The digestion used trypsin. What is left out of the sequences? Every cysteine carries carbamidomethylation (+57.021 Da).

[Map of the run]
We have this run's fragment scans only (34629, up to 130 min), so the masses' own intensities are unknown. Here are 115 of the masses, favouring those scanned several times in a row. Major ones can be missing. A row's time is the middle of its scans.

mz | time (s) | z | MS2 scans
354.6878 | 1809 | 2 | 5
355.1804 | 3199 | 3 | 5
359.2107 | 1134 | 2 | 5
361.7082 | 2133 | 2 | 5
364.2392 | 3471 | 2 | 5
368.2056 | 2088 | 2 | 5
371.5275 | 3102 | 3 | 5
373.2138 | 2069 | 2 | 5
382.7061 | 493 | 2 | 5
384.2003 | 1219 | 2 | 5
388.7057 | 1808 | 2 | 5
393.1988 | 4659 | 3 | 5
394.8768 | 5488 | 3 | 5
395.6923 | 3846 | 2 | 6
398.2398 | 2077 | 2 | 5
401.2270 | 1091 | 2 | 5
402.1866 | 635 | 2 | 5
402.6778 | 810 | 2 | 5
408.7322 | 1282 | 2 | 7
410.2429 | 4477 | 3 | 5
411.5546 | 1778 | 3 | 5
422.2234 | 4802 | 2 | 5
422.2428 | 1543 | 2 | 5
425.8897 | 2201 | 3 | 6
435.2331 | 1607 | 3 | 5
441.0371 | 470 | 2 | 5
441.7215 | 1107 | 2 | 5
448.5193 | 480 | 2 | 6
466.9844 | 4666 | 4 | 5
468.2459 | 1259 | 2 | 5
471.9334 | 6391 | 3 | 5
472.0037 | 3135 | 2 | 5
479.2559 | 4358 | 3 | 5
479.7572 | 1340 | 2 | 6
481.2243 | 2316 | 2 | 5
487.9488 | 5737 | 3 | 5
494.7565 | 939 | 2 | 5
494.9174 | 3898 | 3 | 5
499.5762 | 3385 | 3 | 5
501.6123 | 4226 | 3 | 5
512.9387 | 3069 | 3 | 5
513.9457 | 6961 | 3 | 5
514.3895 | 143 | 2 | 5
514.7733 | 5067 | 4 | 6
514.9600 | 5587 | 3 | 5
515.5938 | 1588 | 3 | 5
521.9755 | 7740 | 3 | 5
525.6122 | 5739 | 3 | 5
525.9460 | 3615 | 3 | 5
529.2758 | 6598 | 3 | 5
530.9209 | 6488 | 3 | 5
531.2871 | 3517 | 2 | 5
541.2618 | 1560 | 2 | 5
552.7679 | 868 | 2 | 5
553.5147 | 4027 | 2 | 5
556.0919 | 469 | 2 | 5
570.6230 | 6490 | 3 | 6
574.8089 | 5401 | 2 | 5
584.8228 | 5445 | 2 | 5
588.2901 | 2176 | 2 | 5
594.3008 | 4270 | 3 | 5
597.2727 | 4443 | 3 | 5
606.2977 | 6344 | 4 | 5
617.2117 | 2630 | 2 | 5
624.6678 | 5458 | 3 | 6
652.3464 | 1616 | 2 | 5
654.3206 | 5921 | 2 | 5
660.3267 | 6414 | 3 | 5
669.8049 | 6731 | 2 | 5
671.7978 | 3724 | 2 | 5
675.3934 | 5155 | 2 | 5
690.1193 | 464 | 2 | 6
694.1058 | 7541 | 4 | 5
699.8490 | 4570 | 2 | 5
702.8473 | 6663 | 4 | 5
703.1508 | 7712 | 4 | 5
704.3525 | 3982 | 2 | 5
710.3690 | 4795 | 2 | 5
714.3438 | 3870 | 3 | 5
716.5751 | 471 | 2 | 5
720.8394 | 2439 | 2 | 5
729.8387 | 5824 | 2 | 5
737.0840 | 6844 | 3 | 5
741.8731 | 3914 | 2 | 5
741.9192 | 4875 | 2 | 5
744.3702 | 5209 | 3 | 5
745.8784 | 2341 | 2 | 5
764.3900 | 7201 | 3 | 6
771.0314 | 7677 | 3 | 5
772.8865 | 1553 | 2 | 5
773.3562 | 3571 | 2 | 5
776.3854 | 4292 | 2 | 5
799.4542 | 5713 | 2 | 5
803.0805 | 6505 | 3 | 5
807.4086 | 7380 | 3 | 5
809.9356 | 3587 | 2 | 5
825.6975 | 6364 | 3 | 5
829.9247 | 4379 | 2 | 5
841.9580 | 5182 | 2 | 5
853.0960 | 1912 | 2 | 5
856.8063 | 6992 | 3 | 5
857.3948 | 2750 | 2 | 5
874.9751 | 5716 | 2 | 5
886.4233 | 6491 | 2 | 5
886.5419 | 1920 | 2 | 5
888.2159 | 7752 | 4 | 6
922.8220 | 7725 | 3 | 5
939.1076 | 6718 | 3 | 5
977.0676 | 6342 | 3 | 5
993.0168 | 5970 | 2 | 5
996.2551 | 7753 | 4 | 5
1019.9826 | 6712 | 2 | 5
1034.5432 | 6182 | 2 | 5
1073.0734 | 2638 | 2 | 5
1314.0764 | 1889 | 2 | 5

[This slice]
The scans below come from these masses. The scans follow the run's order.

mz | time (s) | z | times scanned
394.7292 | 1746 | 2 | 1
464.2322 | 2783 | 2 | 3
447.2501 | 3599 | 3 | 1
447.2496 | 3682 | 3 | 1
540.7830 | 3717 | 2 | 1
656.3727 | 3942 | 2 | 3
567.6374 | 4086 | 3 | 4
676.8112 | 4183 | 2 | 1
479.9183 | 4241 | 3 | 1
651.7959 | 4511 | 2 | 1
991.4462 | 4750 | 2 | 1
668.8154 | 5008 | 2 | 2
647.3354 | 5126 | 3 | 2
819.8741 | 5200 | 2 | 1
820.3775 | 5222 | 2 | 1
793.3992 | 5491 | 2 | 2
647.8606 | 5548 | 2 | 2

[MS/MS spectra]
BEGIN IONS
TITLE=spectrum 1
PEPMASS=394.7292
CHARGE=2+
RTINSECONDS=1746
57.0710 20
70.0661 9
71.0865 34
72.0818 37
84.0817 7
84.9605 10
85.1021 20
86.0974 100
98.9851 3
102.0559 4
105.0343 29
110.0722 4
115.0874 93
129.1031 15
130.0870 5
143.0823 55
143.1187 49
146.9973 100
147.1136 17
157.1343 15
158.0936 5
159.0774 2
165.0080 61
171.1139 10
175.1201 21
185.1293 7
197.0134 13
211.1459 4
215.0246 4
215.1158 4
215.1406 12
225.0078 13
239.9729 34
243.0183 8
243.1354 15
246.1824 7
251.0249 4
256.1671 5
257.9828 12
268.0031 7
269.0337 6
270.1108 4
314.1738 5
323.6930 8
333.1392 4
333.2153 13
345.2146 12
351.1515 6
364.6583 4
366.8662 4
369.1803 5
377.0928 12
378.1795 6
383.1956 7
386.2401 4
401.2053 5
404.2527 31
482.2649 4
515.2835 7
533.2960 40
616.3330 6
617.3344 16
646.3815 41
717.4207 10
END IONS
Top candidate: AALEASVK
ID confidence: 0.99
Annotated peaks:
ion	m/z
y1	147.11
y2	246.18
y3	333.22
y4	404.25
y5	533.30
y6	646.38
y6 2+	323.69
y7	717.42
b2	143.08
b3	256.17
y1-H2O	129.10
y1-NH3	130.09
y4-H2O	386.24
y5-H2O	515.28
a2	115.09
internal AL-CO	157.13
internal AS	159.08
internal AL	185.13
internal LE-CO	215.14
internal LE	243.14
internal ALE	314.17
internal LEAS	401.21
Imm-V	72.08
Imm-K-NH3	84.08
Imm-L/I	86.10
Imm-E	102.06

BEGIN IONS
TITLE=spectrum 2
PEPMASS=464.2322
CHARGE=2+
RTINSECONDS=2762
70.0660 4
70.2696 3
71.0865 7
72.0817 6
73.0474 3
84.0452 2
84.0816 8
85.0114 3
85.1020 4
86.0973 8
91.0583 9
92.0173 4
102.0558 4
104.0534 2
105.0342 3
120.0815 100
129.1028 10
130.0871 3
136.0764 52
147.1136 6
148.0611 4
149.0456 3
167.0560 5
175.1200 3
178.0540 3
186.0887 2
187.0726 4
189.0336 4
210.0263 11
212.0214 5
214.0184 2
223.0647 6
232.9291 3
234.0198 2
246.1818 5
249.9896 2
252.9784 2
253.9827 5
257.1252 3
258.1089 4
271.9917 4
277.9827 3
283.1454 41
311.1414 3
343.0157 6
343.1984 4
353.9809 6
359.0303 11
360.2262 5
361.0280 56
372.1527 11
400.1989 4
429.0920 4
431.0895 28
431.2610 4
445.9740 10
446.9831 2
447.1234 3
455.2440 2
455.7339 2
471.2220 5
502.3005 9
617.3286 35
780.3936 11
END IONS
Top candidate: FYDAANVK
ID confidence: 0.99
Annotated peaks:
ion	m/z
y1	147.11
y2	246.18
y3	360.23
y4	431.26
y5	502.30
y6	617.33
y7	780.39
b2	311.14
y1-H2O	129.10
y1-NH3	130.09
y3-NH3	343.20
a2	283.15
internal AN	186.09
internal DA	187.07
internal AAN	257.13
internal DAA	258.11
internal DAAN	372.15
Imm-V	72.08
Imm-K-NH3	84.08
Imm-F	120.08
Imm-Y	136.08

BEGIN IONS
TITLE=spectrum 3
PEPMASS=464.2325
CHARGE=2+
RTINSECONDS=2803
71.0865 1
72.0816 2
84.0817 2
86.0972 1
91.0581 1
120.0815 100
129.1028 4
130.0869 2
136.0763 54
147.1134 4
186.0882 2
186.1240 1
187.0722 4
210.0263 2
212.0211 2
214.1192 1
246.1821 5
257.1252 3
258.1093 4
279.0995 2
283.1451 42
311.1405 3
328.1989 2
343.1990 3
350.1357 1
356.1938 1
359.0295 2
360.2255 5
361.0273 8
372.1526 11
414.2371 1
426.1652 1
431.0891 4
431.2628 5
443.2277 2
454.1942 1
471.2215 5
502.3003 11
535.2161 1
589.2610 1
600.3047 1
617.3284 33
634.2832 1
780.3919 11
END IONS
The same precursor as scan 2. Shared peaks include that scan's b2, y1, y2, y3, y4, y5, y6 and y7.
Top candidate: FYDAANVK
ID confidence: 0.99
Annotated peaks:
ion	m/z
y1	147.11
y2	246.18
y3	360.23
y4	431.26
y5	502.30
y6	617.33
y7	780.39
b2	311.14
b3	426.17
y1-H2O	129.10
y1-NH3	130.09
y3-NH3	343.20
y4-NH3	414.24
y6-NH3	600.30
a2	283.15
internal AN	186.09
internal NV-CO	186.12
internal DA	187.07
internal NV	214.12
internal AAN	257.13
internal DAA	258.11
internal YD	279.10
internal YDA	350.14
internal AANV	356.19
internal DAAN	372.15
Imm-V	72.08
Imm-K-NH3	84.08
Imm-F	120.08
Imm-Y	136.08

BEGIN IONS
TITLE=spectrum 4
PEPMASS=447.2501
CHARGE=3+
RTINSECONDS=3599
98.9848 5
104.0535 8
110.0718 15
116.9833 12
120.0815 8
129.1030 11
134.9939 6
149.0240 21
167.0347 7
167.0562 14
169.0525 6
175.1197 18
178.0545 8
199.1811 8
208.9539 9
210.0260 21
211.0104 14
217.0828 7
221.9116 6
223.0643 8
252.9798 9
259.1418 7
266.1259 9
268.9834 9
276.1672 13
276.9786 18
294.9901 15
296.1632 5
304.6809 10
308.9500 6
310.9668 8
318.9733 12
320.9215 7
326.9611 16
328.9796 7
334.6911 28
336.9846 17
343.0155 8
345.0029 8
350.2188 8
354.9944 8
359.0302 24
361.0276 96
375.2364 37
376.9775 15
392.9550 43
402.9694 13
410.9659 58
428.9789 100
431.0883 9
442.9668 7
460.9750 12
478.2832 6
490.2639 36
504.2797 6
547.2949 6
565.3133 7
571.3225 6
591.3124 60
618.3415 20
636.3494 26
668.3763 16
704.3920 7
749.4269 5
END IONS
Top candidate: LVHQSAITDVTR
ID confidence: 0.99
Annotated peaks:
ion	m/z
y1	175.12
y2	276.17
y3	375.24
y4	490.26
y5	591.31
y5 2+	296.16
y6	704.39
b3	350.22
b4	478.28
b5	565.31
b6	636.35
b7	749.43
y2-NH3	259.14
b5-H2O	547.29
b6-H2O	618.34
Imm-H	110.07

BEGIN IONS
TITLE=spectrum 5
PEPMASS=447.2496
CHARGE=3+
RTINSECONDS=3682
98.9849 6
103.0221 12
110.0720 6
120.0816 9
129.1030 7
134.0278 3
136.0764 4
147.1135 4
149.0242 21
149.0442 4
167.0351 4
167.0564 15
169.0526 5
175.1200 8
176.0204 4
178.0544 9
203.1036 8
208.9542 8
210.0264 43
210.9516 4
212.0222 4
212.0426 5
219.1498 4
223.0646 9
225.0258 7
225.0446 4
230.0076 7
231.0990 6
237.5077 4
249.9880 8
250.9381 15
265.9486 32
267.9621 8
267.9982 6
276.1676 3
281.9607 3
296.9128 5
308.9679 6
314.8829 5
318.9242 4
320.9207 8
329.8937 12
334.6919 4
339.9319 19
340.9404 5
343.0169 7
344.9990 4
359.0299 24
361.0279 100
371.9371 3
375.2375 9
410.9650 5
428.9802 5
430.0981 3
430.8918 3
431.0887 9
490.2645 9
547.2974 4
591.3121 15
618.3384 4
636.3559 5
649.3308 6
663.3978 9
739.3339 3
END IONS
The same precursor as scan 4. Shared peaks include that scan's b6, y1, y2, y3, y4 and y5.
Top candidate: LVHQSAITDVTR
ID confidence: 0.90
Annotated peaks:
ion	m/z
y1	175.12
y2	276.17
y3	375.24
y4	490.26
y5	591.31
b6	636.36
b5-H2O	547.30
b6-H2O	618.34
Imm-H	110.07

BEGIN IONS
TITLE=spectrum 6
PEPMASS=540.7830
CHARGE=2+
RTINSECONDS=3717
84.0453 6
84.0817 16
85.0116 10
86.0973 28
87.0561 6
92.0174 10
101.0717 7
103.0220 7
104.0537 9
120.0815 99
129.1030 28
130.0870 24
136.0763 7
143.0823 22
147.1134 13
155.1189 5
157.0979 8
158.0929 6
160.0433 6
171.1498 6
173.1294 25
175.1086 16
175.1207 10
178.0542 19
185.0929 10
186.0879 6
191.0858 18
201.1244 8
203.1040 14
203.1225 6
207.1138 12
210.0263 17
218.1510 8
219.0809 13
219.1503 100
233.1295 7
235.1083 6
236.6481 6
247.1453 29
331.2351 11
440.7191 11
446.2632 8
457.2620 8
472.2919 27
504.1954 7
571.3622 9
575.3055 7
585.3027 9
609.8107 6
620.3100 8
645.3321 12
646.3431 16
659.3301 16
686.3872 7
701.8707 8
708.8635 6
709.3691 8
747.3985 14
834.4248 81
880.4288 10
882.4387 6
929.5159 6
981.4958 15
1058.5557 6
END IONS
Top candidate: VFSTAEDLAK
ID confidence: 0.99
Annotated peaks:
ion	m/z
y1	147.11
y2	218.15
y3	331.24
y4	446.26
y5	575.31
y6	646.34
y7	747.40
y8	834.42
y9	981.50
b2	247.15
y1-H2O	129.10
y1-NH3	130.09
y2-NH3	201.12
a2	219.15
internal FS-CO	207.11
internal FS	235.11
Imm-E-H2O	84.05
Imm-K-NH3	84.08
Imm-L/I	86.10
Imm-F	120.08
Further peaks fit a co-eluting peptide: TTVMQEDKDVPLSR, 3+, precursor 540.27. Ions: y1 175.12, b2 203.10, y4 472.29, y5 571.36, y6 686.39, y8 929.52, y9 1058.56

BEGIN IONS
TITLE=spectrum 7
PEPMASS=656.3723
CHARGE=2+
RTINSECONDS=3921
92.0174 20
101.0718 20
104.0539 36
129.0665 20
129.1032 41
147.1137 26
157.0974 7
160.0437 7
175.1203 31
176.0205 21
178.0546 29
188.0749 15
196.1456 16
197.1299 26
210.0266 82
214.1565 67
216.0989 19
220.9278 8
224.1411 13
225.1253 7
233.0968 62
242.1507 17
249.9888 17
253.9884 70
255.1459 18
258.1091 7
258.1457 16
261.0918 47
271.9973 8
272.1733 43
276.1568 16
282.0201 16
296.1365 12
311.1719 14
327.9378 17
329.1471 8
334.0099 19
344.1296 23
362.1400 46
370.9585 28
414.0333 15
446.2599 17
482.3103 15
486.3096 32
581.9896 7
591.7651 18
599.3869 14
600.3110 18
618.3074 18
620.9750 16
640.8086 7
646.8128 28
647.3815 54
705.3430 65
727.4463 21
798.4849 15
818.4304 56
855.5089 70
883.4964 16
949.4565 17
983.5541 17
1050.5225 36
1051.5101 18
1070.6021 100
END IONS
Top candidate: QISQGAQITLPR
ID confidence: 0.99
Annotated peaks:
ion	m/z
y1	175.12
y2	272.17
y4	486.31
y5	599.39
y6	727.45
y7	798.48
y8	855.51
y9	983.55
y10	1070.60
b2	242.15
y2-NH3	255.15
b2-H2O	224.14
b2-NH3	225.13
b3-H2O	311.17
a1	101.07
a2	214.16

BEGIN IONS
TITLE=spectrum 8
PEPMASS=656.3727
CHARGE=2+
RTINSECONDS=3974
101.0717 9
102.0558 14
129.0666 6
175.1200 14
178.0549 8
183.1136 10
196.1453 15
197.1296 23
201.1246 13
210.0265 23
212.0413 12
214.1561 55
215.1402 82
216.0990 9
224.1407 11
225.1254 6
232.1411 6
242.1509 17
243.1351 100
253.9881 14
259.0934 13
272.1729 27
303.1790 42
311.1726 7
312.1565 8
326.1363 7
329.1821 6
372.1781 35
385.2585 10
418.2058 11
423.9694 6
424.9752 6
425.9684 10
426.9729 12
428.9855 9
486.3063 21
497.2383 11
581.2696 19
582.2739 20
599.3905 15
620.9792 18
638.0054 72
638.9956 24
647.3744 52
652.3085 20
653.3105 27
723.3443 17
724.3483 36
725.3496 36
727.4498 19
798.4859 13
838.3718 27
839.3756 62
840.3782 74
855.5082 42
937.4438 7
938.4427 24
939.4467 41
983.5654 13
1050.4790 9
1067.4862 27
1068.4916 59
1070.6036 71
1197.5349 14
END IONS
Same precursor as scan 7. The peaks in common include that scan's y2, y4, y5, y6, y7, y8, y9 and y10.
Top candidate: QISQGAQITLPR
ID confidence: 0.99
Annotated peaks:
ion	m/z
y1	175.12
y2	272.17
y3	385.26
y4	486.31
y5	599.39
y6	727.45
y7	798.49
y8	855.51
y9	983.57
y10	1070.60
b2	242.15
b3	329.18
b2-H2O	224.14
b2-NH3	225.13
b3-H2O	311.17
b3-NH3	312.16
b5-NH3	497.24
a1	101.07
a2	214.16
p-H2O 2+	647.37
Further peaks fit a co-eluting peptide: LEEVDAAYDAGR, 2+, precursor 654.81. Ions: y2 232.14, b2 243.14, y3 303.18, b3 372.18, y4 418.21, y5 581.27, y6 652.31, y7 723.34, y8 838.37, y9 937.44

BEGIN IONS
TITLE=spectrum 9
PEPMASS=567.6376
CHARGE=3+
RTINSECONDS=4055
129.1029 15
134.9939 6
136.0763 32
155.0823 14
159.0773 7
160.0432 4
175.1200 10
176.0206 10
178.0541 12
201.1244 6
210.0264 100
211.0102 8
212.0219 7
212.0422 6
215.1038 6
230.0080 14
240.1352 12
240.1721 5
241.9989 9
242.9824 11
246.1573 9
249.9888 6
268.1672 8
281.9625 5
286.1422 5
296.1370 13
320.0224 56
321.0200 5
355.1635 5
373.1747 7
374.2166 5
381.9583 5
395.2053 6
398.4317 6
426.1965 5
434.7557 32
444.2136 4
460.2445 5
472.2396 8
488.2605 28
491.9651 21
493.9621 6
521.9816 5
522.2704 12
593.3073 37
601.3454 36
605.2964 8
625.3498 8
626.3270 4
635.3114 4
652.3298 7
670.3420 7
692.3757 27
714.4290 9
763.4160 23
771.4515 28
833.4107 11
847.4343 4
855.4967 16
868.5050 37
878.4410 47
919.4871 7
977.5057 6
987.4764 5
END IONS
Top candidate: VEKDPTYPGIINAQR
ID confidence: 0.99
Annotated peaks:
ion	m/z
y1	175.12
y3	374.22
y4	488.26
y5	601.35
y6	714.43
y7	771.45
y8	868.51
y8 2+	434.76
b4	472.24
b6	670.34
b7	833.41
b9	987.48
b6-H2O	652.33
a2	201.12
internal PGI	268.17
internal EKD-H2O	355.16
internal EKD	373.17
Imm-Y	136.08

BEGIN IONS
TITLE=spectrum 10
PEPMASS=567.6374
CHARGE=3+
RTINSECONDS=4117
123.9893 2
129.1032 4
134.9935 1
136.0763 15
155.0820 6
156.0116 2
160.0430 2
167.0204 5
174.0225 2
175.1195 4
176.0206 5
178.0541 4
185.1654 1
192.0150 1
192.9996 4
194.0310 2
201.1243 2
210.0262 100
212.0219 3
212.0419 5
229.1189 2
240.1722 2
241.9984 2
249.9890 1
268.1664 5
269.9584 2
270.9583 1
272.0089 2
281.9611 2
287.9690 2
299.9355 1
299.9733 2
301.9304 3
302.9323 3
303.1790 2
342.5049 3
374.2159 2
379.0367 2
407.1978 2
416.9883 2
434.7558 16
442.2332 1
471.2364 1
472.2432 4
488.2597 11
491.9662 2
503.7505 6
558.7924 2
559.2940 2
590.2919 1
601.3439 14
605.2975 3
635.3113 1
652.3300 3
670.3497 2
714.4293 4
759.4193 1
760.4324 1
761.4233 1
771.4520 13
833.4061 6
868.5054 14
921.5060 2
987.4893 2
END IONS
Same precursor as scan 9. The peaks in common include scan 9's y1, y3, y4, y5, y6, y7, y8 and y8 2+.
Top candidate: VEKDPTYPGIINAQR
ID confidence: 0.99
Annotated peaks:
ion	m/z
y1	175.12
y2	303.18
y3	374.22
y4	488.26
y5	601.34
y6	714.43
y7	771.45
y8	868.51
y8 2+	434.76
b2	229.12
b4	472.24
b6	670.35
b7	833.41
b9	987.49
y4-NH3	471.24
b6-H2O	652.33
a2	201.12
internal PGI	268.17
internal KDPT	442.23
Imm-Y	136.08

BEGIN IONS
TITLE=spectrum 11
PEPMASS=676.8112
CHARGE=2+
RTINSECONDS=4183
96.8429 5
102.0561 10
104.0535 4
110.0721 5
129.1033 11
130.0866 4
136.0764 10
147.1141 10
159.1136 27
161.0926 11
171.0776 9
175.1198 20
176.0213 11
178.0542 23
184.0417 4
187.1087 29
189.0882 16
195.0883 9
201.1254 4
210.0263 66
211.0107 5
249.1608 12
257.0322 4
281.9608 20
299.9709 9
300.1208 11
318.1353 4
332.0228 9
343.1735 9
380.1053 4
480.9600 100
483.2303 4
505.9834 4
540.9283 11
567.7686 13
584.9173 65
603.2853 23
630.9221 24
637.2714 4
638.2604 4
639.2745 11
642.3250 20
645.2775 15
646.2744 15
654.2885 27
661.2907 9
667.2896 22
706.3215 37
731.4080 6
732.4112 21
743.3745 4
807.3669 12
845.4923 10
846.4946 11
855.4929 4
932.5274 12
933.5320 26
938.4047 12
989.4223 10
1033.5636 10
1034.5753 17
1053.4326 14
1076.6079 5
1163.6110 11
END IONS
Top candidate: SVIDMTPETM(+15.99)GR
ID confidence: 0.99
Annotated peaks:
ion	m/z
y1	175.12
y6	706.32
y7	807.37
y8	938.40
y9	1053.43
b2	187.11
y6-CH4SO	642.33
y7-CH4SO	743.37
a2	159.11
Imm-E	102.06
Imm-M	104.05

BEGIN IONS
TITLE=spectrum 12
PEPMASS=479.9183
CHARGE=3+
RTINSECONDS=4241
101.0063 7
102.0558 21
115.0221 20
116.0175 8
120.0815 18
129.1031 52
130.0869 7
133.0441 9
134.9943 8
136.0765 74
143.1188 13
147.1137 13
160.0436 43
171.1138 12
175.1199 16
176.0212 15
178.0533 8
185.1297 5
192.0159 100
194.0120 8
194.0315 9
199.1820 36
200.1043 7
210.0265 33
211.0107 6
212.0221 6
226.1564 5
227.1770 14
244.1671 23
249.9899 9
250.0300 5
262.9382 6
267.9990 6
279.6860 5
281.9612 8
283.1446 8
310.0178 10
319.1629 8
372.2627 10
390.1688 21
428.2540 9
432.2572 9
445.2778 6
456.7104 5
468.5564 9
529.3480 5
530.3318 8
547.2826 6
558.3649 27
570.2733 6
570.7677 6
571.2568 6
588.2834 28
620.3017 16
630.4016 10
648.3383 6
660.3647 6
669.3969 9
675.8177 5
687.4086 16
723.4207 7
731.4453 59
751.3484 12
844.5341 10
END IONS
Top candidate: KGLECYESVKPK
ID confidence: 0.99
Annotated peaks:
ion	m/z
y1	147.11
y2	244.17
y3	372.26
y5	558.36
y5 2+	279.69
y6	687.41
y9 2+	570.27
b4	428.25
b5	588.28
b6	751.35
y1-H2O	129.10
y1-NH3	130.09
y2-H2O	226.16
y6-H2O	669.40
b5-NH3	571.26
Imm-E	102.06
Imm-C(cam)	133.04
Imm-Y	136.08

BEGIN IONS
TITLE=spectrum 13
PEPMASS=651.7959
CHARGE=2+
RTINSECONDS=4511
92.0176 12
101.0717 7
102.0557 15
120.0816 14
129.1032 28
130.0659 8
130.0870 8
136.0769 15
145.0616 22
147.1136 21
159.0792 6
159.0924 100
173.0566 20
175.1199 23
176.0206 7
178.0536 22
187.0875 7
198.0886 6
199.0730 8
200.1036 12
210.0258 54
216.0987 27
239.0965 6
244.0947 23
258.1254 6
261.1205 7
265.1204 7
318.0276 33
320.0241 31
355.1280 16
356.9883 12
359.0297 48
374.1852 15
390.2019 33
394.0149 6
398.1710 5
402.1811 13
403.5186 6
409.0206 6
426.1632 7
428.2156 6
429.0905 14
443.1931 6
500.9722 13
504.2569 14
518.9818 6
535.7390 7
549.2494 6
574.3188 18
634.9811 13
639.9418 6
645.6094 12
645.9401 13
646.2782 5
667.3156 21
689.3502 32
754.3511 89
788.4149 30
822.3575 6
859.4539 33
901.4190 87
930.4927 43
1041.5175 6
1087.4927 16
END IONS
Top candidate: SGAWFSYNSQR
ID confidence: 0.99
Annotated peaks:
ion	m/z
y1	175.12
y4	504.26
y5	667.32
y6	754.35
y7	901.42
y8	1087.49
b2	145.06
b3	216.10
b4	402.18
b5	549.25
y8-NH3 2+	535.74
b3-H2O	198.09
a4	374.19
internal AW	258.13
internal FSY	398.17
Imm-Q	101.07
Imm-F	120.08
Imm-Y	136.08
Imm-W	159.09

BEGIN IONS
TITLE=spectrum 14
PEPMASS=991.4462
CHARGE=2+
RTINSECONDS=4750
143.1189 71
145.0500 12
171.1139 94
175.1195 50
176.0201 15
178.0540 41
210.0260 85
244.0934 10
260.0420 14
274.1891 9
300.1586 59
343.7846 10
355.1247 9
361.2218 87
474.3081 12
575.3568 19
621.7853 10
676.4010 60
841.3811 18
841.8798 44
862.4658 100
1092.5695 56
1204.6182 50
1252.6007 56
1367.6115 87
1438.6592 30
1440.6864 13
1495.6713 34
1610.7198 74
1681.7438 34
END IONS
Top candidate: GLEAN(+0.98)GADCTEGETTLSVR at M+1
ID confidence: 0.90
Annotated peaks:
ion	m/z
y1	175.12
y2	274.19
y3	361.22
y4	474.31
y5	575.36
y6	676.40
y8	862.47
y10	1092.57
y11	1252.60
y12	1367.61
y13	1438.66
y14	1495.67
y15	1610.72
y16	1681.74
y16 2+	841.38
b2	171.11
b3	300.16
a2	143.12
internal AN(+0.98)G	244.09
y16 2+ 13C	841.88

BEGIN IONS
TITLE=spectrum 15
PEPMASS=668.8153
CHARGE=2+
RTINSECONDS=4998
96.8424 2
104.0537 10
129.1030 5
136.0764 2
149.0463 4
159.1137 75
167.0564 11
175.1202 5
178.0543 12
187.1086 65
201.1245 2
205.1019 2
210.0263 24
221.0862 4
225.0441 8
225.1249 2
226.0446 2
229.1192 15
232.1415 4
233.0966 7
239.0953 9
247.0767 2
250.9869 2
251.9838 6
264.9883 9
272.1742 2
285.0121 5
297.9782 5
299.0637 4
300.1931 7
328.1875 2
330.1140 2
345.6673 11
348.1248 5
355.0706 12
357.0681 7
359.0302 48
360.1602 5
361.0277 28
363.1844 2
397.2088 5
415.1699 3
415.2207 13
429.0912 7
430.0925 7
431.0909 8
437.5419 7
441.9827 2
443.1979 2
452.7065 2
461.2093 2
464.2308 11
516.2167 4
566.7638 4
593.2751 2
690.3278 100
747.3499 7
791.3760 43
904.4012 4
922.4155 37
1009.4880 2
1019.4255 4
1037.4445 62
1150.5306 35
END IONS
Relative to scan 11, this peptide measures about 15.99 Da lighter. Recurring here: scan 11's b2 and y1. Shifted by that mass: scan 11's y6 to 690.33, y7 to 791.38, y8 to 922.42, y9 to 1037.44.
Top candidate: SVIDMTPETMGR
ID confidence: 0.99
Annotated peaks:
ion	m/z
y1	175.12
y2	232.14
y3	363.18
y4	464.23
y5	593.28
y6	690.33
y6 2+	345.67
y7	791.38
y8	922.42
y9	1037.44
y10	1150.53
b2	187.11
b3	300.19
b4	415.22
y8-H2O	904.40
y8-H2O 2+	452.71
y9-H2O	1019.43
y10-H2O 2+	566.76
b4-H2O	397.21
a2	159.11
internal ID-CO	201.12
internal MT-CO	205.10
internal ID	229.12
internal MT	233.10
internal DM	247.08
internal VID	328.19
internal DMT-H2O	330.11
internal DMT	348.12
internal IDM	360.16
internal IDMT	461.21
internal PETMG	516.22
Imm-M	104.05

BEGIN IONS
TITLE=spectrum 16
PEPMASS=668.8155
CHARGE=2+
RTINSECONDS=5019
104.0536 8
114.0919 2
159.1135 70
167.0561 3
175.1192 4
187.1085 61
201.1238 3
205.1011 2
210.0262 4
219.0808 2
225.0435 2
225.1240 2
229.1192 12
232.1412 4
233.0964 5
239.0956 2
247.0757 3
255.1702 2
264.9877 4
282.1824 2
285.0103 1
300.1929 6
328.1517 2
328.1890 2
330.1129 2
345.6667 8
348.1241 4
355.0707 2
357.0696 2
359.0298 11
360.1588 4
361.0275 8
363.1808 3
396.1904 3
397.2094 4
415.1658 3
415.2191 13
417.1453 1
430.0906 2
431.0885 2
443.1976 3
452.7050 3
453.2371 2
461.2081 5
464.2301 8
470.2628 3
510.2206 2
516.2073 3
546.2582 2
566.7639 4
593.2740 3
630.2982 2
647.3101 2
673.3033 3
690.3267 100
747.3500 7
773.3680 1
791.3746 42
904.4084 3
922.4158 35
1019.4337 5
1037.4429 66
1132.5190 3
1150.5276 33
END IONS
Same precursor as scan 15 and at about the same time. Recurring here: scan 15's y4, y5, y6, y6 2+, y7, y8, y9 and y10.
Top candidate: SVIDMTPETMGR
ID confidence: 0.99
Annotated peaks:
ion	m/z
y1	175.12
y2	232.14
y3	363.18
y4	464.23
y5	593.27
y6	690.33
y6 2+	345.67
y7	791.37
y7 2+	396.19
y8	922.42
y9	1037.44
y10	1150.53
b2	187.11
b3	300.19
b4	415.22
b5	546.26
b6	647.31
y6-NH3	673.30
y7-H2O	773.37
y8-H2O	904.41
y8-H2O 2+	452.71
y9-H2O	1019.43
y9-H2O 2+	510.22
y10-H2O	1132.52
y10-H2O 2+	566.76
b3-H2O	282.18
b4-H2O	397.21
a2	159.11
internal ID-CO	201.12
internal MT-CO	205.10
internal DM-CO	219.08
internal ID	229.12
internal MT	233.10
internal DM	247.08
internal TPE	328.15
internal VID	328.19
internal DMT-H2O	330.11
internal DMT	348.12
internal IDM	360.16
internal IDMT	461.21
Imm-M	104.05

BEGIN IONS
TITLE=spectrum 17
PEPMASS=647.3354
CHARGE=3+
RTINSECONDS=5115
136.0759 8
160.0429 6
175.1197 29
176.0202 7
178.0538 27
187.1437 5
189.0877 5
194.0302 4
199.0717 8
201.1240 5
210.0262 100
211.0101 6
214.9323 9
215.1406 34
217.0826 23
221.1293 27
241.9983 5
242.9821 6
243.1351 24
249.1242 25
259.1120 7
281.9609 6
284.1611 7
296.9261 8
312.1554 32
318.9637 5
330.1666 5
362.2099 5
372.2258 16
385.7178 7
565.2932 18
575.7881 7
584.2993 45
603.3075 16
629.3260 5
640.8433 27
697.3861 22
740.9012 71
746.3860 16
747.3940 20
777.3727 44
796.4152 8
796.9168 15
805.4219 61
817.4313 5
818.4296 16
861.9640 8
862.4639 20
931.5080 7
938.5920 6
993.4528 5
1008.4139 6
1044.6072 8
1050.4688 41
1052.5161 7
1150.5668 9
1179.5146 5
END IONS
Top candidate: DTIESIIPANDRNEPVR at M+1
ID confidence: 0.99
Annotated peaks:
ion	m/z
y1	175.12
y6 2+	385.72
y10 2+	584.30
y11 2+	640.84
y12 2+	697.39
y13 2+	740.90
y14 2+	805.42
y15 2+	861.96
b2	217.08
b3	330.17
y10-NH3	1150.57
y10-NH3 2+	575.79
y14-H2O 2+	796.42
b2-H2O	199.07
b3-H2O	312.16
a2	189.09
y14-H2O 2+ 13C	796.92
y15 2+ 13C	862.46

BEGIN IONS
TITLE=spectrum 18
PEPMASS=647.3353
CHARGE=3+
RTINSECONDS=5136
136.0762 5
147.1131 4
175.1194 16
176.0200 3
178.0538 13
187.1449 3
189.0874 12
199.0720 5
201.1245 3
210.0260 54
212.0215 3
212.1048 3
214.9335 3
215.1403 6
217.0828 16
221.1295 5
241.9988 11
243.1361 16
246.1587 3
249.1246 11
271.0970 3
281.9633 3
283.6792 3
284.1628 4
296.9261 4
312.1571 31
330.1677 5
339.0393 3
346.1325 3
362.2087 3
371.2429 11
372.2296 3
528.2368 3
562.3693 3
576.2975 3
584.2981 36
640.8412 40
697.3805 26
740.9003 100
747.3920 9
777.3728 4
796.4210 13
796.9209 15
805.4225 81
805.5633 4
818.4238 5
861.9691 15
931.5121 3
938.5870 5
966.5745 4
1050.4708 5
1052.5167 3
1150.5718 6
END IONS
Top candidate: DTIESIIPANDRNEPVR at M+1
ID confidence: 0.99
Annotated peaks:
ion	m/z
y1	175.12
y3	371.24
y10 2+	584.30
y11 2+	640.84
y12 2+	697.38
y13 2+	740.90
y14 2+	805.42
y15 2+	861.97
b2	217.08
b3	330.17
y10-NH3	1150.57
y14-H2O 2+	796.42
b2-H2O	199.07
b3-H2O	312.16
b5-H2O	528.24
a2	189.09
internal TI-CO	187.14
internal SI	201.12
internal TI	215.14
internal IE	243.14
y14-H2O 2+ 13C	796.92

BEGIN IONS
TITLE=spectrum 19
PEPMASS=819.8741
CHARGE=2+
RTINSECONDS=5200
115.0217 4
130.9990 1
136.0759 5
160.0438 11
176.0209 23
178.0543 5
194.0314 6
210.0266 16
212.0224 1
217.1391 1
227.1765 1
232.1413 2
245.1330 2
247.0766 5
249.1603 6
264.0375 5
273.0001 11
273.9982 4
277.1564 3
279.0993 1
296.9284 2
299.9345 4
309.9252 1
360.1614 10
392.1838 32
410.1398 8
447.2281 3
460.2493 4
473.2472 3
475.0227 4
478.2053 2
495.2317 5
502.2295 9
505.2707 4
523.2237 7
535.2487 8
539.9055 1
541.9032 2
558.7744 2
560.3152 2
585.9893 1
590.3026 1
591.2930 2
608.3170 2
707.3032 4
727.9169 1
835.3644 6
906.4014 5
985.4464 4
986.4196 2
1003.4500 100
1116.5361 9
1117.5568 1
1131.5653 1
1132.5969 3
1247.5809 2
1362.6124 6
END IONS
Top candidate: LYDMLPAGAGDSSEGR
ID confidence: 0.99
Annotated peaks:
ion	m/z
y2	232.14
y5	535.25
y7	707.30
y9	835.36
y10	906.40
y11	1003.45
y11 2+	502.23
y12	1116.54
y12 2+	558.77
y13	1247.58
y14	1362.61
b2	277.16
b3	392.18
b4	523.22
y11-H2O	985.45
y11-NH3	986.42
a2	249.16
a4	495.23
internal ML-CO	217.14
internal ML	245.13
internal DM	247.08
internal YD	279.10
internal DML	360.16
internal YDM	410.14
Imm-Y	136.08

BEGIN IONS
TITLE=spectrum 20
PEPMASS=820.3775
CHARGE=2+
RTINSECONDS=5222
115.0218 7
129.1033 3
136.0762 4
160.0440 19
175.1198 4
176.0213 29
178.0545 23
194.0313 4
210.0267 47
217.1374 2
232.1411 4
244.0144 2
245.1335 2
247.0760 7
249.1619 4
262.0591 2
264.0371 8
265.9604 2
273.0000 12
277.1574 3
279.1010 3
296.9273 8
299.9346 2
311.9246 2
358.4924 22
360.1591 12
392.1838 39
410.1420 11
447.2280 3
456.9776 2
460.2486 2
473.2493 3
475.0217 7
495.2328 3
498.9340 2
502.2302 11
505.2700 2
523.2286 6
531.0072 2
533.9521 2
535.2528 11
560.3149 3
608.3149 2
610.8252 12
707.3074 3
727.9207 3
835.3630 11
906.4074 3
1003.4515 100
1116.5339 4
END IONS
Top candidate: LYDMLPAGAGDSSEGR at M+1
ID confidence: 0.99
Annotated peaks:
ion	m/z
y1	175.12
y2	232.14
y5	535.25
y7	707.31
y9	835.36
y10	906.41
y11	1003.45
y11 2+	502.23
y12	1116.53
b2	277.16
b3	392.18
b4	523.23
a2	249.16
a4	495.23
internal ML-CO	217.14
internal ML	245.13
internal DM	247.08
internal YD	279.10
internal DML	360.16
internal YDM	410.14
Imm-Y	136.08

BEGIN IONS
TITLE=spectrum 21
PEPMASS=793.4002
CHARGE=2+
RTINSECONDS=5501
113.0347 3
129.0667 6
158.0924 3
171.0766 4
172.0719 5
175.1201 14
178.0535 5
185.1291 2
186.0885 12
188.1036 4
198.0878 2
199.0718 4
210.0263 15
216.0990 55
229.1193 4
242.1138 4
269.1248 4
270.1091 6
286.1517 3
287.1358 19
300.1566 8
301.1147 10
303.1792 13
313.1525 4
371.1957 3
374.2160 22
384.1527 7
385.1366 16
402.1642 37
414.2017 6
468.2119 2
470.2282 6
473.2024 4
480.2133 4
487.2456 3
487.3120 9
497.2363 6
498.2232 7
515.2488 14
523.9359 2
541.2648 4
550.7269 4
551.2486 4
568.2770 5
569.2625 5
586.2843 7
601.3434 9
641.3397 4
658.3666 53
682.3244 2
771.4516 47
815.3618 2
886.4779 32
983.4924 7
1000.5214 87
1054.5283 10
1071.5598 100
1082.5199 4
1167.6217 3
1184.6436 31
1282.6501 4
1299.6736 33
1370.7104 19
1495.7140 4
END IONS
Top candidate: TNADLANDLGNLAQR
ID confidence: 0.99
Annotated peaks:
ion	m/z
y1	175.12
y2	303.18
y3	374.22
y5	601.34
y6	658.37
y7	771.45
y8	886.48
y9	1000.52
y10	1071.56
y11	1184.64
y12	1299.67
y13	1370.71
b2	216.10
b3	287.14
b4	402.16
b5	515.25
b6	586.28
b8	815.36
y1-NH3	158.09
y2-NH3	286.15
y6-NH3	641.34
y9-NH3	983.49
y10-NH3	1054.53
y11-NH3	1167.62
y12-NH3	1282.65
b2-H2O	198.09
b2-NH3	199.07
b3-H2O	269.12
b3-NH3	270.11
b4-H2O	384.15
b4-NH3	385.14
b5-H2O	497.24
b5-NH3	498.22
b6-H2O	568.28
b6-NH3	569.26
b7-H2O	682.32
a2	188.10
internal GN	172.07
internal LA	185.13
internal NA	186.09
internal DL	229.12
internal ADL	300.16
internal NAD	301.11
internal ADLA	371.20
internal NADL	414.20

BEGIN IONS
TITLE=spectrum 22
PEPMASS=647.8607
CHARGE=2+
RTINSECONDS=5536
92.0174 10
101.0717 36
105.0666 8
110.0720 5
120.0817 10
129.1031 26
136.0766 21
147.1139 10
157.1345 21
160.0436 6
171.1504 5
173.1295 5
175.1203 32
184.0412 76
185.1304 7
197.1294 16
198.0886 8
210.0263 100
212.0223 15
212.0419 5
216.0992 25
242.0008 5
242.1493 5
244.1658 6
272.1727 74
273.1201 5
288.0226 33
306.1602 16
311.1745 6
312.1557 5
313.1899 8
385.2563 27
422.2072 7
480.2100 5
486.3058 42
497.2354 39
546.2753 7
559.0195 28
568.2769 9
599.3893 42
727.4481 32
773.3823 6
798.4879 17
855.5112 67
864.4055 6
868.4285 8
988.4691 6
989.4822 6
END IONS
Relative to scan 7, this peptide measures about 17.02 Da lighter. Recurring here: that scan's y1, y2, y4, y5, y6, y7 and y8.
Top candidate: (-17.03)-QISQGAQITLPR
ID confidence: 0.99
Annotated peaks:
ion	m/z
y1	175.12
y2	272.17
y3	385.26
y4	486.31
y5	599.39
y6	727.45
y7	798.49
y8	855.51
b3	312.16
b5	497.24
b6	568.28
b4-H2O	422.21
b5-NH3	480.21
a2	197.13
internal SQ-H2O	198.09
internal SQ	216.10
internal QI	242.15
internal SQG	273.12
internal AQI	313.19
Imm-Q	101.07

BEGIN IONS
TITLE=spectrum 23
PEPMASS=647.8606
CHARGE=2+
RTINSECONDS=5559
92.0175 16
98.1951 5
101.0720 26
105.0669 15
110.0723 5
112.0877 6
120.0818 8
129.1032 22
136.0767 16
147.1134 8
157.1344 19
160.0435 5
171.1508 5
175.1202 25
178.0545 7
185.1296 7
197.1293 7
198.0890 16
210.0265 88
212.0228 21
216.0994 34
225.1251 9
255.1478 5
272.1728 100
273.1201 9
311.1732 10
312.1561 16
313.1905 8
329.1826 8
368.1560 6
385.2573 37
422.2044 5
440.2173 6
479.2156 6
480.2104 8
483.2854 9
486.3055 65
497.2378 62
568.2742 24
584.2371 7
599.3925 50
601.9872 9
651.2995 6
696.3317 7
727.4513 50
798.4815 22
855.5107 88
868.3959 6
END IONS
Same precursor as scan 22 and at about the same time. Shared peaks include that scan's y1, y2, y3, y4, y5, y6, y7 and y8.
Top candidate: (-17.03)-QISQGAQITLPR
ID confidence: 0.99
Annotated peaks:
ion	m/z
y1	175.12
y2	272.17
y3	385.26
y4	486.31
y5	599.39
y6	727.45
y7	798.48
y8	855.51
b2	225.13
b3	312.16
b4	440.22
b5	497.24
b6	568.27
b7	696.33
y2-NH3	255.15
y9-H2O 2+	483.29
b4-H2O	422.20
b5-NH3	480.21
a2	197.13
internal SQ-H2O	198.09
internal SQ	216.10
internal SQG	273.12
internal ISQ-H2O	311.17
internal AQI	313.19
internal ISQ	329.18
Imm-Q	101.07
Imm-R-NH3	112.09

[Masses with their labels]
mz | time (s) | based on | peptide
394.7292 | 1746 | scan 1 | AALEASVK
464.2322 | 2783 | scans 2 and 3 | FYDAANVK
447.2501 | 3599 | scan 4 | LVHQSAITDVTR
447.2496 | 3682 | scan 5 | LVHQSAITDVTR
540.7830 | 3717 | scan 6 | VFSTAEDLAK
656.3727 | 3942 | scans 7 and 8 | QISQGAQITLPR
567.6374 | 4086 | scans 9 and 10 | VEKDPTYPGIINAQR
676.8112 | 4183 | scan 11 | SVIDMTPETM(+15.99)GR
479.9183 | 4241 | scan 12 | KGLECYESVKPK
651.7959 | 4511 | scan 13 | SGAWFSYNSQR
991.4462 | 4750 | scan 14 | GLEAN(+0.98)GADCTEGETTLSVR at M+1
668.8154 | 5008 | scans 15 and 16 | SVIDMTPETMGR
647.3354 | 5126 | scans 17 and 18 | DTIESIIPANDRNEPVR at M+1
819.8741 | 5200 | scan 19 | LYDMLPAGAGDSSEGR
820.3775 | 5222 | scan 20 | LYDMLPAGAGDSSEGR at M+1
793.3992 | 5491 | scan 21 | TNADLANDLGNLAQR
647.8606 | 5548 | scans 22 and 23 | (-17.03)-QISQGAQITLPR